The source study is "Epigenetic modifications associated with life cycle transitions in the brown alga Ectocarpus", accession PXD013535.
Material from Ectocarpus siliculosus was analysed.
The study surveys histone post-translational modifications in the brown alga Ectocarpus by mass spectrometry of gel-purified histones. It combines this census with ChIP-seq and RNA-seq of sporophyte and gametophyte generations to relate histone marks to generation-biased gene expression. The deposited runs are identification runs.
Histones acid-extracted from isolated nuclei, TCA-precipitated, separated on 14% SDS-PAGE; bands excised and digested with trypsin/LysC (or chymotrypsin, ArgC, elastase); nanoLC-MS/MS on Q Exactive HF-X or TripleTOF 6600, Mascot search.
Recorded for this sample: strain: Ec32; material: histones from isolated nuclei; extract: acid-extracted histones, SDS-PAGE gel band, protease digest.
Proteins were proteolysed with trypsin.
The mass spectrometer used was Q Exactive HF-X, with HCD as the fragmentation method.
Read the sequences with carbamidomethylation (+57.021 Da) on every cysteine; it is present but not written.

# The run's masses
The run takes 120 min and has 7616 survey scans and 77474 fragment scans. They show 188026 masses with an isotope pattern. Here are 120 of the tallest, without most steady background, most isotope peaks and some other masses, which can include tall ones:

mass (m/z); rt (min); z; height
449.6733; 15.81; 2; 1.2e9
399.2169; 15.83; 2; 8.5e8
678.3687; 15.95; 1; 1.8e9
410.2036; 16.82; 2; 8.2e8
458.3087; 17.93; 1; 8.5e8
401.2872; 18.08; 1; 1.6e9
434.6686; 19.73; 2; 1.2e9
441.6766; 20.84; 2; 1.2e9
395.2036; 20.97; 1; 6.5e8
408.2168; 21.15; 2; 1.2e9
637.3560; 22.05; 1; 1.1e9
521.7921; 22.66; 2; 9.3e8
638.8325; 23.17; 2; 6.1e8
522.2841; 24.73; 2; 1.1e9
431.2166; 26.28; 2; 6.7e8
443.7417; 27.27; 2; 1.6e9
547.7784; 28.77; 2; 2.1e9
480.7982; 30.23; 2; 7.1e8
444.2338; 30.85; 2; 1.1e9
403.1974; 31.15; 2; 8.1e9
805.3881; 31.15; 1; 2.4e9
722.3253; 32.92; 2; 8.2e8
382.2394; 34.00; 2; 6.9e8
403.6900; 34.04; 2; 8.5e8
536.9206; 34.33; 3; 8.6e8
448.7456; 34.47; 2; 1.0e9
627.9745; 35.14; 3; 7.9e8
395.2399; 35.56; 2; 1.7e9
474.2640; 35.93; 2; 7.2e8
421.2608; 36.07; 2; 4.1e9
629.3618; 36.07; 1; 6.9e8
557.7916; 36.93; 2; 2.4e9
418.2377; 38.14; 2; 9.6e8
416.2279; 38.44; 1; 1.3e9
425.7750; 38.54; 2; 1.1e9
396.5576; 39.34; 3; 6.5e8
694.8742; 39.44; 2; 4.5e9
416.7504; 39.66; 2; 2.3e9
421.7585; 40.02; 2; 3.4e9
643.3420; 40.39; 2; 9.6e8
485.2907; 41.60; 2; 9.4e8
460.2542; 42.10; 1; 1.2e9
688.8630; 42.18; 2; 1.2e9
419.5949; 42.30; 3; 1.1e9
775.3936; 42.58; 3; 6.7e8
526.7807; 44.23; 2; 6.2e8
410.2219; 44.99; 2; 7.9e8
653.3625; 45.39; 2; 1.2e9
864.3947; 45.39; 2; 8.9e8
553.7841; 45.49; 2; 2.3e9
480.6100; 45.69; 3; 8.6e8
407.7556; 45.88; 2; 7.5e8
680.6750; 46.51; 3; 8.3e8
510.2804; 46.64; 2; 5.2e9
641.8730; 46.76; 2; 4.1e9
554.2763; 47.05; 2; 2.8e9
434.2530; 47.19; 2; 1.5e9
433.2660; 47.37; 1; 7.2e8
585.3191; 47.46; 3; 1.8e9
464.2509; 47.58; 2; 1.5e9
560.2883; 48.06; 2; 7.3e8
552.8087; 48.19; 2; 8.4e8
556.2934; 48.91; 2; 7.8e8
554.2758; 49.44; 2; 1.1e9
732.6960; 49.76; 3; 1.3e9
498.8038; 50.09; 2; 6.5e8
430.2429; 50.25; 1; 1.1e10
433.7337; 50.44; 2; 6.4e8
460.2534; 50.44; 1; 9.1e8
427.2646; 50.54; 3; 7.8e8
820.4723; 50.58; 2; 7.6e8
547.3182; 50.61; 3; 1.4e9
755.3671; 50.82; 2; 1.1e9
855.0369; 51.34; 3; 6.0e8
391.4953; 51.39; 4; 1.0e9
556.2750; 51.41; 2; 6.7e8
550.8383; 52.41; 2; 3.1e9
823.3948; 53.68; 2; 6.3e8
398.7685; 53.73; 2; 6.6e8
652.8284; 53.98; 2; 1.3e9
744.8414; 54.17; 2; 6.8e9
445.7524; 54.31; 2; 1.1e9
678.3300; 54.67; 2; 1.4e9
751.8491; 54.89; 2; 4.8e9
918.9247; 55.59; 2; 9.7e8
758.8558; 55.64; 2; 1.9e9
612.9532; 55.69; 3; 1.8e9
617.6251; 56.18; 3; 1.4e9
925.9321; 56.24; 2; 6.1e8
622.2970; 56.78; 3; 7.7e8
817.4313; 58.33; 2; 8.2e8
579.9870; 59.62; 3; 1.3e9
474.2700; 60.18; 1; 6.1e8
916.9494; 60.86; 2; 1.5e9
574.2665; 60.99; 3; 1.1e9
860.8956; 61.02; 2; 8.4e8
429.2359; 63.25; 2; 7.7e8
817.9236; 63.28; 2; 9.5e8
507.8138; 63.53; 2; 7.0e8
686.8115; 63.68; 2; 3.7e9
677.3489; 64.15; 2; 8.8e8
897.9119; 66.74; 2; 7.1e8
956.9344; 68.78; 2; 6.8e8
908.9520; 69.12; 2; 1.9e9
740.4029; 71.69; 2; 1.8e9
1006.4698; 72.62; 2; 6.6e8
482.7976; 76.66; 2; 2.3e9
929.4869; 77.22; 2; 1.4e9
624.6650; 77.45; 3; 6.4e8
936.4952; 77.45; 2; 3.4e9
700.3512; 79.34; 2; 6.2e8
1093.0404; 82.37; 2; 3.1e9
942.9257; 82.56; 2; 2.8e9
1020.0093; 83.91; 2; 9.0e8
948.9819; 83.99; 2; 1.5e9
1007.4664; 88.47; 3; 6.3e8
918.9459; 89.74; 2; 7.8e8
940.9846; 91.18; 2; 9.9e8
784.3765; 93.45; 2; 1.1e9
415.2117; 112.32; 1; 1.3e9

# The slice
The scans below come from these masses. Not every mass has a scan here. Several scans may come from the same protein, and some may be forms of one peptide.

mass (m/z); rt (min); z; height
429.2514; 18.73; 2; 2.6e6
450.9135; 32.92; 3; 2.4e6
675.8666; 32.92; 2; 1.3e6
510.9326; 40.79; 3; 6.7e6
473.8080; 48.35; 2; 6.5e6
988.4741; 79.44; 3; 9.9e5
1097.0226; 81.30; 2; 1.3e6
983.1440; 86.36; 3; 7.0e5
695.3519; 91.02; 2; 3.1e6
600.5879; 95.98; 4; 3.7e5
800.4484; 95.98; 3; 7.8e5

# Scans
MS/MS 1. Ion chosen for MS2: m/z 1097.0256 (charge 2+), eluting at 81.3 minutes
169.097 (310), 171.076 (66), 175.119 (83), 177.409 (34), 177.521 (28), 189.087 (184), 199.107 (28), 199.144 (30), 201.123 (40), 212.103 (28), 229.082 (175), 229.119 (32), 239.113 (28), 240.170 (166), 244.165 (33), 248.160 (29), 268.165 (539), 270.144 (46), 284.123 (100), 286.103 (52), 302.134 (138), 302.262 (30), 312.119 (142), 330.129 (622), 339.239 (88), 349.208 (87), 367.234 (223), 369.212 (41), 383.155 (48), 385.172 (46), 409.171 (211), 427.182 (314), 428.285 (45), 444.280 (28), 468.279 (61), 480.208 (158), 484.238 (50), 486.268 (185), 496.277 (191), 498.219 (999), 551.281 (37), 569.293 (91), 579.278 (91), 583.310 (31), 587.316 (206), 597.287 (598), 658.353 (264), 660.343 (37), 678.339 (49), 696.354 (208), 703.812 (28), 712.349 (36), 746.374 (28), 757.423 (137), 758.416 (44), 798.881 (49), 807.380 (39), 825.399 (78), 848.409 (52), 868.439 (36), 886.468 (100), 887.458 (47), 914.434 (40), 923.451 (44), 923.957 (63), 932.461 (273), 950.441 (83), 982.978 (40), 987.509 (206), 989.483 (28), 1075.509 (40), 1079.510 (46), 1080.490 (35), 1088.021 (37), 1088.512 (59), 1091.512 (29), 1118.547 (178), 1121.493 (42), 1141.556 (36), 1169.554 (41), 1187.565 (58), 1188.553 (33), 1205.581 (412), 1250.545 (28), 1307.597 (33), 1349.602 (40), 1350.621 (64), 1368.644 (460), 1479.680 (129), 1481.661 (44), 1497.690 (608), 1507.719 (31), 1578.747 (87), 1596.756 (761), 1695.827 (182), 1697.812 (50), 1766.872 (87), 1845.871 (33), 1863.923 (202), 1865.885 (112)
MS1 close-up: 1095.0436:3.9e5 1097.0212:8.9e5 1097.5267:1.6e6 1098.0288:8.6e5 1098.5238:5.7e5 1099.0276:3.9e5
Fragment matches: 248.160: y2 +TK, 349.208: y3 +T, 486.268: y4 +H, 587.316: y5 +T, 658.353: y6 +A, 757.423: y7 +V, 886.468: y8 +E, 987.509: y9 +T, 1118.547: y10 +M, 1205.581: y11 +S, 1368.644: y12 +Y, 1497.690: y13 +E, 1596.756: y14 +V, 798.881: y14^2+, 1695.827: y15 +V, 848.409: y15^2+, 1766.872: y16 +A, 1863.923: y17 +P, 932.461: y17^2+, 982.978: y18^2+ +T, 229.082: b2 +[Acetyl]-AD, 330.129: b3 +T, 427.182: b4 +P, 498.219: b5 +A, 597.287: b6 +V, 696.354: b7 +V, 825.399: b8 +E, 1187.565: y11-H2O, 1188.553: y11-NH3, 1479.680: y13-H2O, 1578.747: y14-H2O, 923.451: y17-H2O^2+, 312.119: b3-H2O, 409.171: b4-H2O, 480.208: b5-H2O, 579.278: b6-H2O, 678.339: b7-H2O, 807.380: b8-H2O, 302.134: a3, 569.293: a6, 1088.021: p-H2O^2+, 1088.512: p-NH3^2+, 169.097: PA internal, 199.107: TP internal, 199.144: VV internal, 201.123: VE-CO internal, 229.119: VE internal, 239.113: TH internal, 268.165: PAV internal, 270.144: TPA internal, 367.234: PAVV internal, 369.212: TPAV internal, 385.172: DTPA internal, 496.277: PAVVE internal, 923.957: y17-H2O^2+ M+1
Interpretation: [Acetyl]-ADTPAVVEYSMTEVATHTTK (prob. 0.99)

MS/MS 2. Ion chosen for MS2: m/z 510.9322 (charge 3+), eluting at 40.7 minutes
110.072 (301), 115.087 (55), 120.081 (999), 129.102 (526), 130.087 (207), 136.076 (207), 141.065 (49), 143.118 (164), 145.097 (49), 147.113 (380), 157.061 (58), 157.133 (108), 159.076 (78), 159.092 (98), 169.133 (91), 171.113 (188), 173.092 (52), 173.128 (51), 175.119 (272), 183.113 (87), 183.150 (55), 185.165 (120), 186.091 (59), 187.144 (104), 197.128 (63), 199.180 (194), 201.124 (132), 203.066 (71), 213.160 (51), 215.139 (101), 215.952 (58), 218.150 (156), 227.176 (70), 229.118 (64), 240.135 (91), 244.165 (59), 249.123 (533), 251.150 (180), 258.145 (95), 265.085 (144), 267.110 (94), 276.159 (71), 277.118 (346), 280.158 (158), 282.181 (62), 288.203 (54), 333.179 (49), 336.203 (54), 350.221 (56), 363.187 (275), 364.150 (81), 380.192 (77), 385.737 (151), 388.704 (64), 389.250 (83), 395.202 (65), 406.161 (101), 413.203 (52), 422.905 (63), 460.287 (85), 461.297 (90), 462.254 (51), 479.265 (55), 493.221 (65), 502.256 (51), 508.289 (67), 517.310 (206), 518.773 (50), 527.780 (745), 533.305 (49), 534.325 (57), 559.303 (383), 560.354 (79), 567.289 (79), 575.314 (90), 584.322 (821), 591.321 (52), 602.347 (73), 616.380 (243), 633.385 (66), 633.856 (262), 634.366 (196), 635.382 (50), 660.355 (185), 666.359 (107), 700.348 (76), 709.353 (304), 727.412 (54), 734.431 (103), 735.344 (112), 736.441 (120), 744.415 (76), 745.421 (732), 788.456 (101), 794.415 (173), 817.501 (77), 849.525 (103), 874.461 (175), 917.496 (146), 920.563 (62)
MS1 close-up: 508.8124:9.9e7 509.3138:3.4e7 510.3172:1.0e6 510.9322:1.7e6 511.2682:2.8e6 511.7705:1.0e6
Fragment matches: none
Interpretation: no peptide assigned

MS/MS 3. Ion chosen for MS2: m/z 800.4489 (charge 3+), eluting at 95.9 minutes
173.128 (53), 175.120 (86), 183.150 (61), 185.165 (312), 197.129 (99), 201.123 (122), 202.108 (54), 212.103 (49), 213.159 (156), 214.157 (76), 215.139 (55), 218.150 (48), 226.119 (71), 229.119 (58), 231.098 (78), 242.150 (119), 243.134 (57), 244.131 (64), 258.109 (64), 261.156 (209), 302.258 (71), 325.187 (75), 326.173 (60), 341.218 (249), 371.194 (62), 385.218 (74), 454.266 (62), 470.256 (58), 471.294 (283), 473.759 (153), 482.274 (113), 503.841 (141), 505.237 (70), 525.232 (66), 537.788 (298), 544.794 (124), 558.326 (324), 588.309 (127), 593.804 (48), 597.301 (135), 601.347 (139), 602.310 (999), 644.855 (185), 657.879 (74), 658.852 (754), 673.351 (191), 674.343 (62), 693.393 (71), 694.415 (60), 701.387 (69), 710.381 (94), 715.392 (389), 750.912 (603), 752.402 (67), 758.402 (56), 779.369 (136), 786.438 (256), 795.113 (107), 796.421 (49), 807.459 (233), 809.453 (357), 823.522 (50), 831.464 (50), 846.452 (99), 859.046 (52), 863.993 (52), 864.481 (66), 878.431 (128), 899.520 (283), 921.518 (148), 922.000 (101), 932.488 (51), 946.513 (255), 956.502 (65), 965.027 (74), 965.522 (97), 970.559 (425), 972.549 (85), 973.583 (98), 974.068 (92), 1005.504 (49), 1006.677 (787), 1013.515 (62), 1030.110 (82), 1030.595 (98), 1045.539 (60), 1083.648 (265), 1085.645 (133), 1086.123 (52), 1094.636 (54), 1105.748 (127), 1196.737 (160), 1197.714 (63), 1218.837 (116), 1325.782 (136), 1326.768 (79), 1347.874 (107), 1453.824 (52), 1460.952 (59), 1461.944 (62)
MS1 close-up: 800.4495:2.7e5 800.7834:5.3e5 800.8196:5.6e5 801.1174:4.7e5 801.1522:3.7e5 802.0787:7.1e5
Fragment matches: 261.156: y2 +NK, 471.294: y4 +PL, 558.326: y5 +S, 673.351: y6 +D, 786.438: y7 +L, 899.520: y8 +L, 970.559: y9 +A, 1083.648: y10 +L, 1196.737: y11 +L, 1325.782: y12 +E, 1453.824: y13 +Q, 1086.123: y19^2+, 229.119: b2 +DL, 385.218: b3 +R, 482.274: b4 +P, 597.301: b5 +D, 710.381: b6 +I, 809.453: b7 +V, 946.513: b8 +H, 473.759: b8^2+, 537.788: b9^2+ +Q, 602.310: b10^2+ +E, 658.852: b11^2+ +L, 715.392: b12^2+ +L, 750.912: b13^2+ +A, 807.459: b14^2+ +L, 863.993: b15^2+ +L, 921.518: b16^2+ +D, 965.027: b17^2+ +S, 244.131: y2-NH3, 454.266: y4-NH3, 593.804: b10-NH3^2+, 956.502: b17-NH3^2+, 201.123: a2, 185.165: IV-CO internal, 213.159: IV internal, 215.139: EL-CO internal, 243.134: EL internal, 258.109: QE internal, 325.187: PLN internal, 326.173: PDI internal, 371.194: QEL internal, 965.522: b17^2+ M+1
Interpretation: DLRPDIVHQELLALLDSPLNK (prob. 0.99)

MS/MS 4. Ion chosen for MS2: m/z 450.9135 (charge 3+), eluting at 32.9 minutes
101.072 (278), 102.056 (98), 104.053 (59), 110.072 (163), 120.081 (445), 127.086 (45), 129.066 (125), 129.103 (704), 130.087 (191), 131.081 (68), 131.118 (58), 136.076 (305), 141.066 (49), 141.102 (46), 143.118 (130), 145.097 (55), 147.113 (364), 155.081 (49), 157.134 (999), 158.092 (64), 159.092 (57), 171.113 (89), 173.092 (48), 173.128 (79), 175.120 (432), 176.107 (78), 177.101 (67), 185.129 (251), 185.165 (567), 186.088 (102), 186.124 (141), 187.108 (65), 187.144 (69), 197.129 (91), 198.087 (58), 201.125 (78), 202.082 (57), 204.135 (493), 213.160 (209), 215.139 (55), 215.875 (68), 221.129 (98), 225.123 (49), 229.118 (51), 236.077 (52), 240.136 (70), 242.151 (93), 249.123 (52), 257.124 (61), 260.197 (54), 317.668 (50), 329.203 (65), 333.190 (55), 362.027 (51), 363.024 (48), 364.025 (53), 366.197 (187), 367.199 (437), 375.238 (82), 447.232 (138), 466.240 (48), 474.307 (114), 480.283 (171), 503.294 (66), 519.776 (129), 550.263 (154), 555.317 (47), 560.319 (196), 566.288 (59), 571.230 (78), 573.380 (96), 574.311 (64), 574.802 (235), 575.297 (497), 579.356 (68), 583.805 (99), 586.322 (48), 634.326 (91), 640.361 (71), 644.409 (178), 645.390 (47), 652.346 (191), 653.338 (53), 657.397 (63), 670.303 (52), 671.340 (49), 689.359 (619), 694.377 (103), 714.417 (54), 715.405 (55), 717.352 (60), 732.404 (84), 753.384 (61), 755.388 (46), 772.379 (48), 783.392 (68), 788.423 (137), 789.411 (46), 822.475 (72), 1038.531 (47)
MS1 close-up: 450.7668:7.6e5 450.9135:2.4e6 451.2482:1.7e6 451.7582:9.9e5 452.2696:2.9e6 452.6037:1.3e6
Fragment matches: 147.113: y1 +K, 204.135: y2 +G, 367.199: y3 +Y, 480.283: y4 +I, 579.356: y5 +V, 694.377: y6 +D, 822.475: y7 +K, 1038.531: y9 +SE, 519.776: y9^2+, 583.805: y10^2+ +Q, 185.129: b2 +AL, 772.379: b7, 574.311: b10^2+ +VIY, 129.103: y1-H2O, 130.087: y1-NH3, 186.124: y2-H2O, 187.108: y2-NH3, 574.802: y10-H2O^2+, 575.297: y10-NH3^2+, 157.134: a2, 101.072: imm. Q, 102.056: imm. E, 136.076: imm. Y
Interpretation: ALQSEKDVIYGK (prob. 0.99)
Likely also present: AGQAVVSIR [z=2] - 129.066: b2, 175.120: y1, 257.124: b3, 375.238: y3, 474.307: y4, 644.409: y6

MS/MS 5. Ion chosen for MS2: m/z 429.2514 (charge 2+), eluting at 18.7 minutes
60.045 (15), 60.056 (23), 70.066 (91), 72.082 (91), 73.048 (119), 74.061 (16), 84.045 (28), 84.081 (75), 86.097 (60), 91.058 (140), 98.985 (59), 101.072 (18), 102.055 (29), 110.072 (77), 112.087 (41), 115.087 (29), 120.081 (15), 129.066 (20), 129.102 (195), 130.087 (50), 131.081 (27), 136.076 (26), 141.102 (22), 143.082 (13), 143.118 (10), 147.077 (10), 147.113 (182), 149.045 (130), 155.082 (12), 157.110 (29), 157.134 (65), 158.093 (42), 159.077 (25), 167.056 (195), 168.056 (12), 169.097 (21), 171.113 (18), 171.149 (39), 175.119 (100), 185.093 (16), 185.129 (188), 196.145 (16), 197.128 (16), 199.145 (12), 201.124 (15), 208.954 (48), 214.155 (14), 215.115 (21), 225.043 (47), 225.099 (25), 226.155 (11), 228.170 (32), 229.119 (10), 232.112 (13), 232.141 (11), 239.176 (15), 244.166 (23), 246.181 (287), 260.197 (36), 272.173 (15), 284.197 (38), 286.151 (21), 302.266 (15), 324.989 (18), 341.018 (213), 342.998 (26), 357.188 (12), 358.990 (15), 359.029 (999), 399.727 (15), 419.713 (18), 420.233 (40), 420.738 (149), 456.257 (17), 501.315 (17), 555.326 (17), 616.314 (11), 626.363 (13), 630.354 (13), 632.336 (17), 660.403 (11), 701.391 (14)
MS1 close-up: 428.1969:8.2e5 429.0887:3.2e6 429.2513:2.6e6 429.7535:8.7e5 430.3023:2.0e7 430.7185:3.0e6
Fragment matches: 175.119: y1 +R, 232.141: y2 +G, 501.315: y5 +VVA, 630.354: y6 +E, 701.391: y7 +A, 357.188: b3 +RAE, 456.257: b4 +V, 555.326: b5 +V, 626.363: b6 +A, 157.110: y1-H2O, 158.093: y1-NH3, 215.115: y2-NH3, 286.151: y3-NH3, 420.738: p-NH3^2+, 72.082: imm. V, 84.045: imm. E-H2O, 102.055: imm. E, 112.087: imm. R-NH3
Interpretation: RAEVVAGR (prob. 0.90)

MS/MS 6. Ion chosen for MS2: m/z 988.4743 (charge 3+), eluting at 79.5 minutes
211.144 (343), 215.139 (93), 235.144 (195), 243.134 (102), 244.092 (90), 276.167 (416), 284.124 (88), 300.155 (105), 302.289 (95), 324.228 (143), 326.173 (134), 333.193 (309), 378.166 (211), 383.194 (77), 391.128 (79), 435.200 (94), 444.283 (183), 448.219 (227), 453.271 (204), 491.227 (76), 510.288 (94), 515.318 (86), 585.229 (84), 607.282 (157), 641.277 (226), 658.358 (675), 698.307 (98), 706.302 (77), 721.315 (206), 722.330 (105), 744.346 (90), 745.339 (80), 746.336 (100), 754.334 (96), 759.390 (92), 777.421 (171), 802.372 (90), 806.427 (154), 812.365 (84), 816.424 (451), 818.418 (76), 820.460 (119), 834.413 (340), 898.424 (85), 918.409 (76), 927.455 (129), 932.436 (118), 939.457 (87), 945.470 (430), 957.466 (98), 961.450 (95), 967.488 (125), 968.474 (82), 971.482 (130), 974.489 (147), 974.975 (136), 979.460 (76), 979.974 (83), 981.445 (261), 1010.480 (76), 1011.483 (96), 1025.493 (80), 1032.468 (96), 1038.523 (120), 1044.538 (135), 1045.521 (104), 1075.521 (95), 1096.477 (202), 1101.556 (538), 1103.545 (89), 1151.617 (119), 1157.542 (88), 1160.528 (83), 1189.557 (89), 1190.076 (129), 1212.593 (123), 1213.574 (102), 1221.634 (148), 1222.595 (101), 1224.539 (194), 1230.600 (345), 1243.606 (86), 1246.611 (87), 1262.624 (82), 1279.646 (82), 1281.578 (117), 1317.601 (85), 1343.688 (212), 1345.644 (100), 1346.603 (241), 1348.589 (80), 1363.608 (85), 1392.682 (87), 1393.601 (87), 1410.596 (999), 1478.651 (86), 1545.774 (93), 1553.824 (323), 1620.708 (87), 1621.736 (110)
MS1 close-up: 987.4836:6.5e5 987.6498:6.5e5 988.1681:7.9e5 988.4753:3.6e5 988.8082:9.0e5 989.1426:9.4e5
Fragment matches: 333.193: y2 +WK, 448.219: y3 +D, 658.358: y5 +PI, 816.424: y7 +GT, 945.470: y8 +E, 1044.538: y9 +V, 1101.556: y10 +G, 1230.600: y11 +E, 1343.688: y12 +L, 1553.824: y14 +PL, 777.421: y14^2+, 435.200: b3 +RYD, 607.282: b5 +TA, 834.413: b7 +NI, 981.445: b8 +M[Oxidation], 491.227: b8^2+, 1096.477: b9 +D, 1224.539: b10 +Q, 641.277: b11^2+ +G, 1410.596: b12 +E, 754.334: b13^2+ +P, 927.455: y8-H2O, 1212.593: y11-H2O, 1213.574: y11-NH3, 1160.528: b10-CH4SO, 1346.603: b12-CH4SO, 211.144: PL internal, 215.139: LE-CO internal, 243.134: LE internal, 244.092: DQ internal, 284.124: GEP internal, 300.155: LEG internal, 324.228: PLL internal, 326.173: PID internal, 391.128: M[Oxidation]DQ internal, 453.271: EPLL internal
Interpretation: RYDTANIM[Oxidation]DQGEPLLEGVEGTPIDWK (prob. 0.99)

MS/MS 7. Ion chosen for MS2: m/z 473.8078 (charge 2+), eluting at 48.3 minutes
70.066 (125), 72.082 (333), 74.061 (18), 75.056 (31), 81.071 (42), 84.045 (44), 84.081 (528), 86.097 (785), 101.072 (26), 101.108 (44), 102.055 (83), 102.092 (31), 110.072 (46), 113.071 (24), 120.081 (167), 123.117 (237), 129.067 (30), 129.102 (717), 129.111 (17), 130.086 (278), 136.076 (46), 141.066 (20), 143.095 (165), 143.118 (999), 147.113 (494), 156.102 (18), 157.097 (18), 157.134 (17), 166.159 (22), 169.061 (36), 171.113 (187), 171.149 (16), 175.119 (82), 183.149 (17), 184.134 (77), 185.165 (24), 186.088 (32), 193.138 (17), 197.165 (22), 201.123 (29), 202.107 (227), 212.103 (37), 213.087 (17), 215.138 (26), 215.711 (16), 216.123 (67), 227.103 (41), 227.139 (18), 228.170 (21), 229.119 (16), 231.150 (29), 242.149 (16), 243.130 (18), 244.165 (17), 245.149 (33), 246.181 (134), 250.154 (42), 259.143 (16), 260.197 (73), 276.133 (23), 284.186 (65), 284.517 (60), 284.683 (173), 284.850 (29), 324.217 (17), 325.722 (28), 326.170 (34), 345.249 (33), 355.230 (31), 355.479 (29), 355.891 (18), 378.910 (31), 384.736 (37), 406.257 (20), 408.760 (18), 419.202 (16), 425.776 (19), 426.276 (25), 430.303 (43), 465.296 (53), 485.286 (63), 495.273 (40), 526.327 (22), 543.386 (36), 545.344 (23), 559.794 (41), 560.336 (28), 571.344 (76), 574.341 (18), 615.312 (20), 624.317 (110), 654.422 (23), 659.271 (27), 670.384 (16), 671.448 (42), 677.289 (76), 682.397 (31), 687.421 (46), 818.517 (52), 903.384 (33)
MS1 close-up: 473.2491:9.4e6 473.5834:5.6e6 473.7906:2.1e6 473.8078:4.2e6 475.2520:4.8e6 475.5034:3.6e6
Fragment matches: 147.113: y1 +K, 260.197: y2 +L, 430.303: y4 +GL, 543.386: y5 +I, 671.448: y6 +Q, 818.517: y7 +F, 574.341: b5, 687.421: b6 +L, 129.102: y1-H2O, 130.086: y1-NH3, 654.422: y6-NH3, 259.143: b2-NH3, 250.154: b4-H2O^2+, 101.108: a1, 465.296: p-NH3^2+, 84.045: imm. Q-NH3, 84.081: imm. K-NH3, 86.097: imm. L/I, 101.072: imm. Q, 120.081: imm. F
Interpretation: KFQIGLLK (prob. 0.99)

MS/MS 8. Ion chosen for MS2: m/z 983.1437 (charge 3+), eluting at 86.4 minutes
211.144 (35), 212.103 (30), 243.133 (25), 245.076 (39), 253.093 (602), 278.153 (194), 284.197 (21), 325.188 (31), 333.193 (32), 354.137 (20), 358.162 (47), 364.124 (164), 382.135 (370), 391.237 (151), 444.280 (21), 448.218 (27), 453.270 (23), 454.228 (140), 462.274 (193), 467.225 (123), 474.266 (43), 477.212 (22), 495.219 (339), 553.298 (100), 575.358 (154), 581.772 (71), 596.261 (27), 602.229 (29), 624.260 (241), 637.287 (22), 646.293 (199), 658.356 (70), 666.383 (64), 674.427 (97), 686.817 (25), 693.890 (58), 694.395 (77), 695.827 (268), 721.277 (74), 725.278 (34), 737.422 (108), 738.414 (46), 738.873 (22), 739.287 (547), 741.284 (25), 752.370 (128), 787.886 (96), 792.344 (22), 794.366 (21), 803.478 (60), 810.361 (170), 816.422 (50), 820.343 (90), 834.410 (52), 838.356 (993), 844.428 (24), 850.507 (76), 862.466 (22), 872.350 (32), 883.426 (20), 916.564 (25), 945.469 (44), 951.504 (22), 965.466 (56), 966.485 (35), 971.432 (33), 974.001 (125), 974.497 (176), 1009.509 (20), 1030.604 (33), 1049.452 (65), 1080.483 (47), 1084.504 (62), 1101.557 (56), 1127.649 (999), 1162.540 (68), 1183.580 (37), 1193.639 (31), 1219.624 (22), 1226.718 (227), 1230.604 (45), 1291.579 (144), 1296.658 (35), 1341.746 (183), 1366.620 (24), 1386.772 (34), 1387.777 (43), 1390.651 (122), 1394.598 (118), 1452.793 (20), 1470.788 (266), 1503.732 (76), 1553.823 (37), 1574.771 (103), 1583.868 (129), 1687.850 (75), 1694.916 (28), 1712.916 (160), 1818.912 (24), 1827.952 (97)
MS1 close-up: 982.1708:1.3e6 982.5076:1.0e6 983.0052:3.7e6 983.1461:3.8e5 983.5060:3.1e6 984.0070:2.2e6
Relative to scan 6, this peptide measures about 15.99 Da lighter. Shared peaks include scan 6's y2, y3, y5, y7, y8, y10, y11 and y14. Shifted by that mass: that scan's b9 to 1080.483, b12 to 1394.598.
Fragment matches: 333.193: y2 +WK, 448.218: y3 +D, 658.356: y5 +PI, 816.422: y7 +GT, 945.469: y8 +E, 1101.557: y10 +GV, 1230.604: y11 +E, 1553.823: y14 +PLL, 834.410: b7, 1080.483: b9 +MD, 1394.598: b12 +QGE, 596.261: b10-NH3^2+, 794.366: b14-NH3^2+
Interpretation: RYDTANIMDQGEPLLEGVEGTPIDWK (prob. 0.90)
Likely also present: HDEIEDVPNLEVLALMK [z=2] - 253.093: b2, 278.153: y2, 382.135: b3, 391.237: y3, 462.274: y4, 495.219: b4, 575.358: y5, 624.260: b5, 674.427: y6, 739.287: b6, 838.356: b7, 1030.604: y9, 1049.452: b9, 1127.649: y10, 1162.540: b10, 1226.718: y11, 1291.579: b11, 1341.746: y12, 1390.651: b12, 1470.788: y13, 1503.732: b13, 1574.771: b14, 1583.868: y14, 1687.850: b15, 1712.916: y15, 1827.952: y16

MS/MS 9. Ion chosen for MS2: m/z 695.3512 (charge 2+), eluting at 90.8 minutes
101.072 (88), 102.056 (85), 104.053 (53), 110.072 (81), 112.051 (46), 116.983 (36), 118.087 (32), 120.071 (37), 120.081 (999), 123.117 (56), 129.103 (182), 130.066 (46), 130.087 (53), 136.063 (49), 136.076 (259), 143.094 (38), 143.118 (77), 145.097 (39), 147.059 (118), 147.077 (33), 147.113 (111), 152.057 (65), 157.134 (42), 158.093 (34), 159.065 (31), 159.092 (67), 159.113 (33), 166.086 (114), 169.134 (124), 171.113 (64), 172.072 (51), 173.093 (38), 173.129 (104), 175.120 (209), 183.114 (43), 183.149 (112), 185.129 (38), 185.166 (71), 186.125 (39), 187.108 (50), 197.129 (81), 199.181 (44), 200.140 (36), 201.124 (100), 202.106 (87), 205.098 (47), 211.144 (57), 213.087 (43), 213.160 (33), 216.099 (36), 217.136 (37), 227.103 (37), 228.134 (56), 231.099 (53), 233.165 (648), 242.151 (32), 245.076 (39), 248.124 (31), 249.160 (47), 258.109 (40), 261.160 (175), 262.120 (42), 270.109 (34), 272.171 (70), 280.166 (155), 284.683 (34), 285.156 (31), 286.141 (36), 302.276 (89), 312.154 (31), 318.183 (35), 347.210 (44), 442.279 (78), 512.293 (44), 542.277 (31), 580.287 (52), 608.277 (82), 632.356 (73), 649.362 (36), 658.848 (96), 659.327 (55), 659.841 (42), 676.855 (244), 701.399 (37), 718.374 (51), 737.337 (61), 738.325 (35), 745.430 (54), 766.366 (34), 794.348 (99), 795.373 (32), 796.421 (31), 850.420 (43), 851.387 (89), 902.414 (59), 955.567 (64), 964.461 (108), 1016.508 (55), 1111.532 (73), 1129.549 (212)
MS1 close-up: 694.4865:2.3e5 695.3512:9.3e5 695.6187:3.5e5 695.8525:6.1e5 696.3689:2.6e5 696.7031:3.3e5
Fragment matches: 166.086: y1 +F, 659.327: y5, 902.414: y7 +EN, 1129.549: y10 +GGI, 261.160: b2 +LF, 318.183: b3 +G, 1111.532: b10, 850.420: b8-H2O, 233.165: a2, 228.134: GGI internal, 262.120: FGG internal, 102.056: imm. E, 110.072: imm. H, 120.081: imm. F, 159.092: imm. W
Interpretation: LFGGIENHWGIF (prob. 0.99)

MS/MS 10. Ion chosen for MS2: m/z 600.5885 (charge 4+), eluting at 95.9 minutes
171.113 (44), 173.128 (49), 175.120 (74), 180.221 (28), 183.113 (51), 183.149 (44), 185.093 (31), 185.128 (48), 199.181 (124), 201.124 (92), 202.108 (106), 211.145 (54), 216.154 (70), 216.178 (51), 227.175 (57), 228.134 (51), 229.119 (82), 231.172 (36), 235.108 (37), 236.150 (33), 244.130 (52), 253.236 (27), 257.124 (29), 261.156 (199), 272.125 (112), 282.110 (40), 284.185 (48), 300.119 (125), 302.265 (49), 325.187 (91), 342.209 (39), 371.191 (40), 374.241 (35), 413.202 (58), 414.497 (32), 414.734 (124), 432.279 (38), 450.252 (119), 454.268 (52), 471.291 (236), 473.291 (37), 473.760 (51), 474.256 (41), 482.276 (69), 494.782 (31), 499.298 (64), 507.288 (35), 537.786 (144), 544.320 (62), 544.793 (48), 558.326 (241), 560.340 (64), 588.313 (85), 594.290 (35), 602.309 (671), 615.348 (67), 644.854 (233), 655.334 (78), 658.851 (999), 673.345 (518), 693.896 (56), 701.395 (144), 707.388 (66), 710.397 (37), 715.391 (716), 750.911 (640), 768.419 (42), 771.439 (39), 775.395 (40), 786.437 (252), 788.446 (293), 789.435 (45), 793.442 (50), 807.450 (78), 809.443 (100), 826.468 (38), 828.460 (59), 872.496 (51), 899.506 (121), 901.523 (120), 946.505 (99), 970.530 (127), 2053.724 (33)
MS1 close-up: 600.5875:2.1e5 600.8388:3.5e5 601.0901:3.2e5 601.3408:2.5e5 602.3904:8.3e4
Same neutral mass as scan 3, in a different charge state and at about the same time. The peaks in common include that scan's b13^2+, b14^2+, y2, y4, y5, y6, y7 and y8.
Fragment matches: 261.156: y2 +NK, 374.241: y3 +L, 471.291: y4 +P, 236.150: y4^2+, 558.326: y5 +S, 673.345: y6 +D, 786.437: y7 +L, 899.506: y8 +L, 229.119: b2 +DL, 482.276: b4 +RP, 710.397: b6 +DI, 809.443: b7 +V, 946.505: b8 +H, 473.760: b8^2+, 537.786: b9^2+ +Q, 602.309: b10^2+ +E, 658.851: b11^2+ +L, 715.391: b12^2+ +L, 750.911: b13^2+ +A, 807.450: b14^2+ +L, 244.130: y2-NH3, 454.268: y4-NH3, 655.334: y6-H2O, 768.419: y7-H2O, 201.124: a2, 183.149: PL-CO internal, 185.093: SP internal, 185.128: LA internal, 199.181: LL-CO internal, 211.145: PL internal, 227.175: LL internal, 228.134: LN internal, 282.110: DSP-H2O internal, 300.119: DSP internal, 325.187: PLN internal, 371.191: QEL internal, 413.202: LDSP internal
Interpretation: DLRPDIVHQELLALLDSPLNK (prob. 0.99)

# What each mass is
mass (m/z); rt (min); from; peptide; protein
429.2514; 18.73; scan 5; RAEVVAGR; Nucleosome assembly protein (D7FXQ6)
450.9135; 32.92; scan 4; ALQSEKDVIYGK; Nucleosome assembly protein (D7FXQ6)
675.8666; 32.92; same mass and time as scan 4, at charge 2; ALQSEKDVIYGK; Nucleosome assembly protein (D7FXQ6)
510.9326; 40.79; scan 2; no label; -
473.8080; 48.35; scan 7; KFQIGLLK; Microsomal cytochrome b5 (D7FNS4)
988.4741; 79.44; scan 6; RYDTANIM[Oxidation]DQGEPLLEGVEGTPIDWK; Nucleosome assembly protein (D7FXQ6)
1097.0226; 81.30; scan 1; [Acetyl]-ADTPAVVEYSMTEVATHTTK; Microsomal cytochrome b5 (D7FNS4)
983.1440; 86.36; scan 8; RYDTANIMDQGEPLLEGVEGTPIDWK; Nucleosome assembly protein (D7FXQ6)
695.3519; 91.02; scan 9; LFGGIENHWGIF; Uncharacterized protein (D7FWD4)
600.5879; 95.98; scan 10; DLRPDIVHQELLALLDSPLNK; Uncharacterized protein (D7FWD4)
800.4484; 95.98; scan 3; DLRPDIVHQELLALLDSPLNK; Uncharacterized protein (D7FWD4)

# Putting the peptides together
- Scans 1 and 7: 2 peptides of Microsomal cytochrome b5 (Esi_0018_0207, D7FNS4). These scans cover residues 2-21 and 83-90 of its 140 residues.
- Scans 3, 9 and 10: 2 peptides of Uncharacterized protein (Esi_0302_0026, D7FWD4). These scans cover residues 71-91 and 227-238 of its 238 residues.
- Scans 4, 5, 6 and 8: 3 peptides of Nucleosome assembly protein (Esi_0033_0017, D7FXQ6). These scans cover residues 133-144, 167-174 and 267-292 of its 413 residues.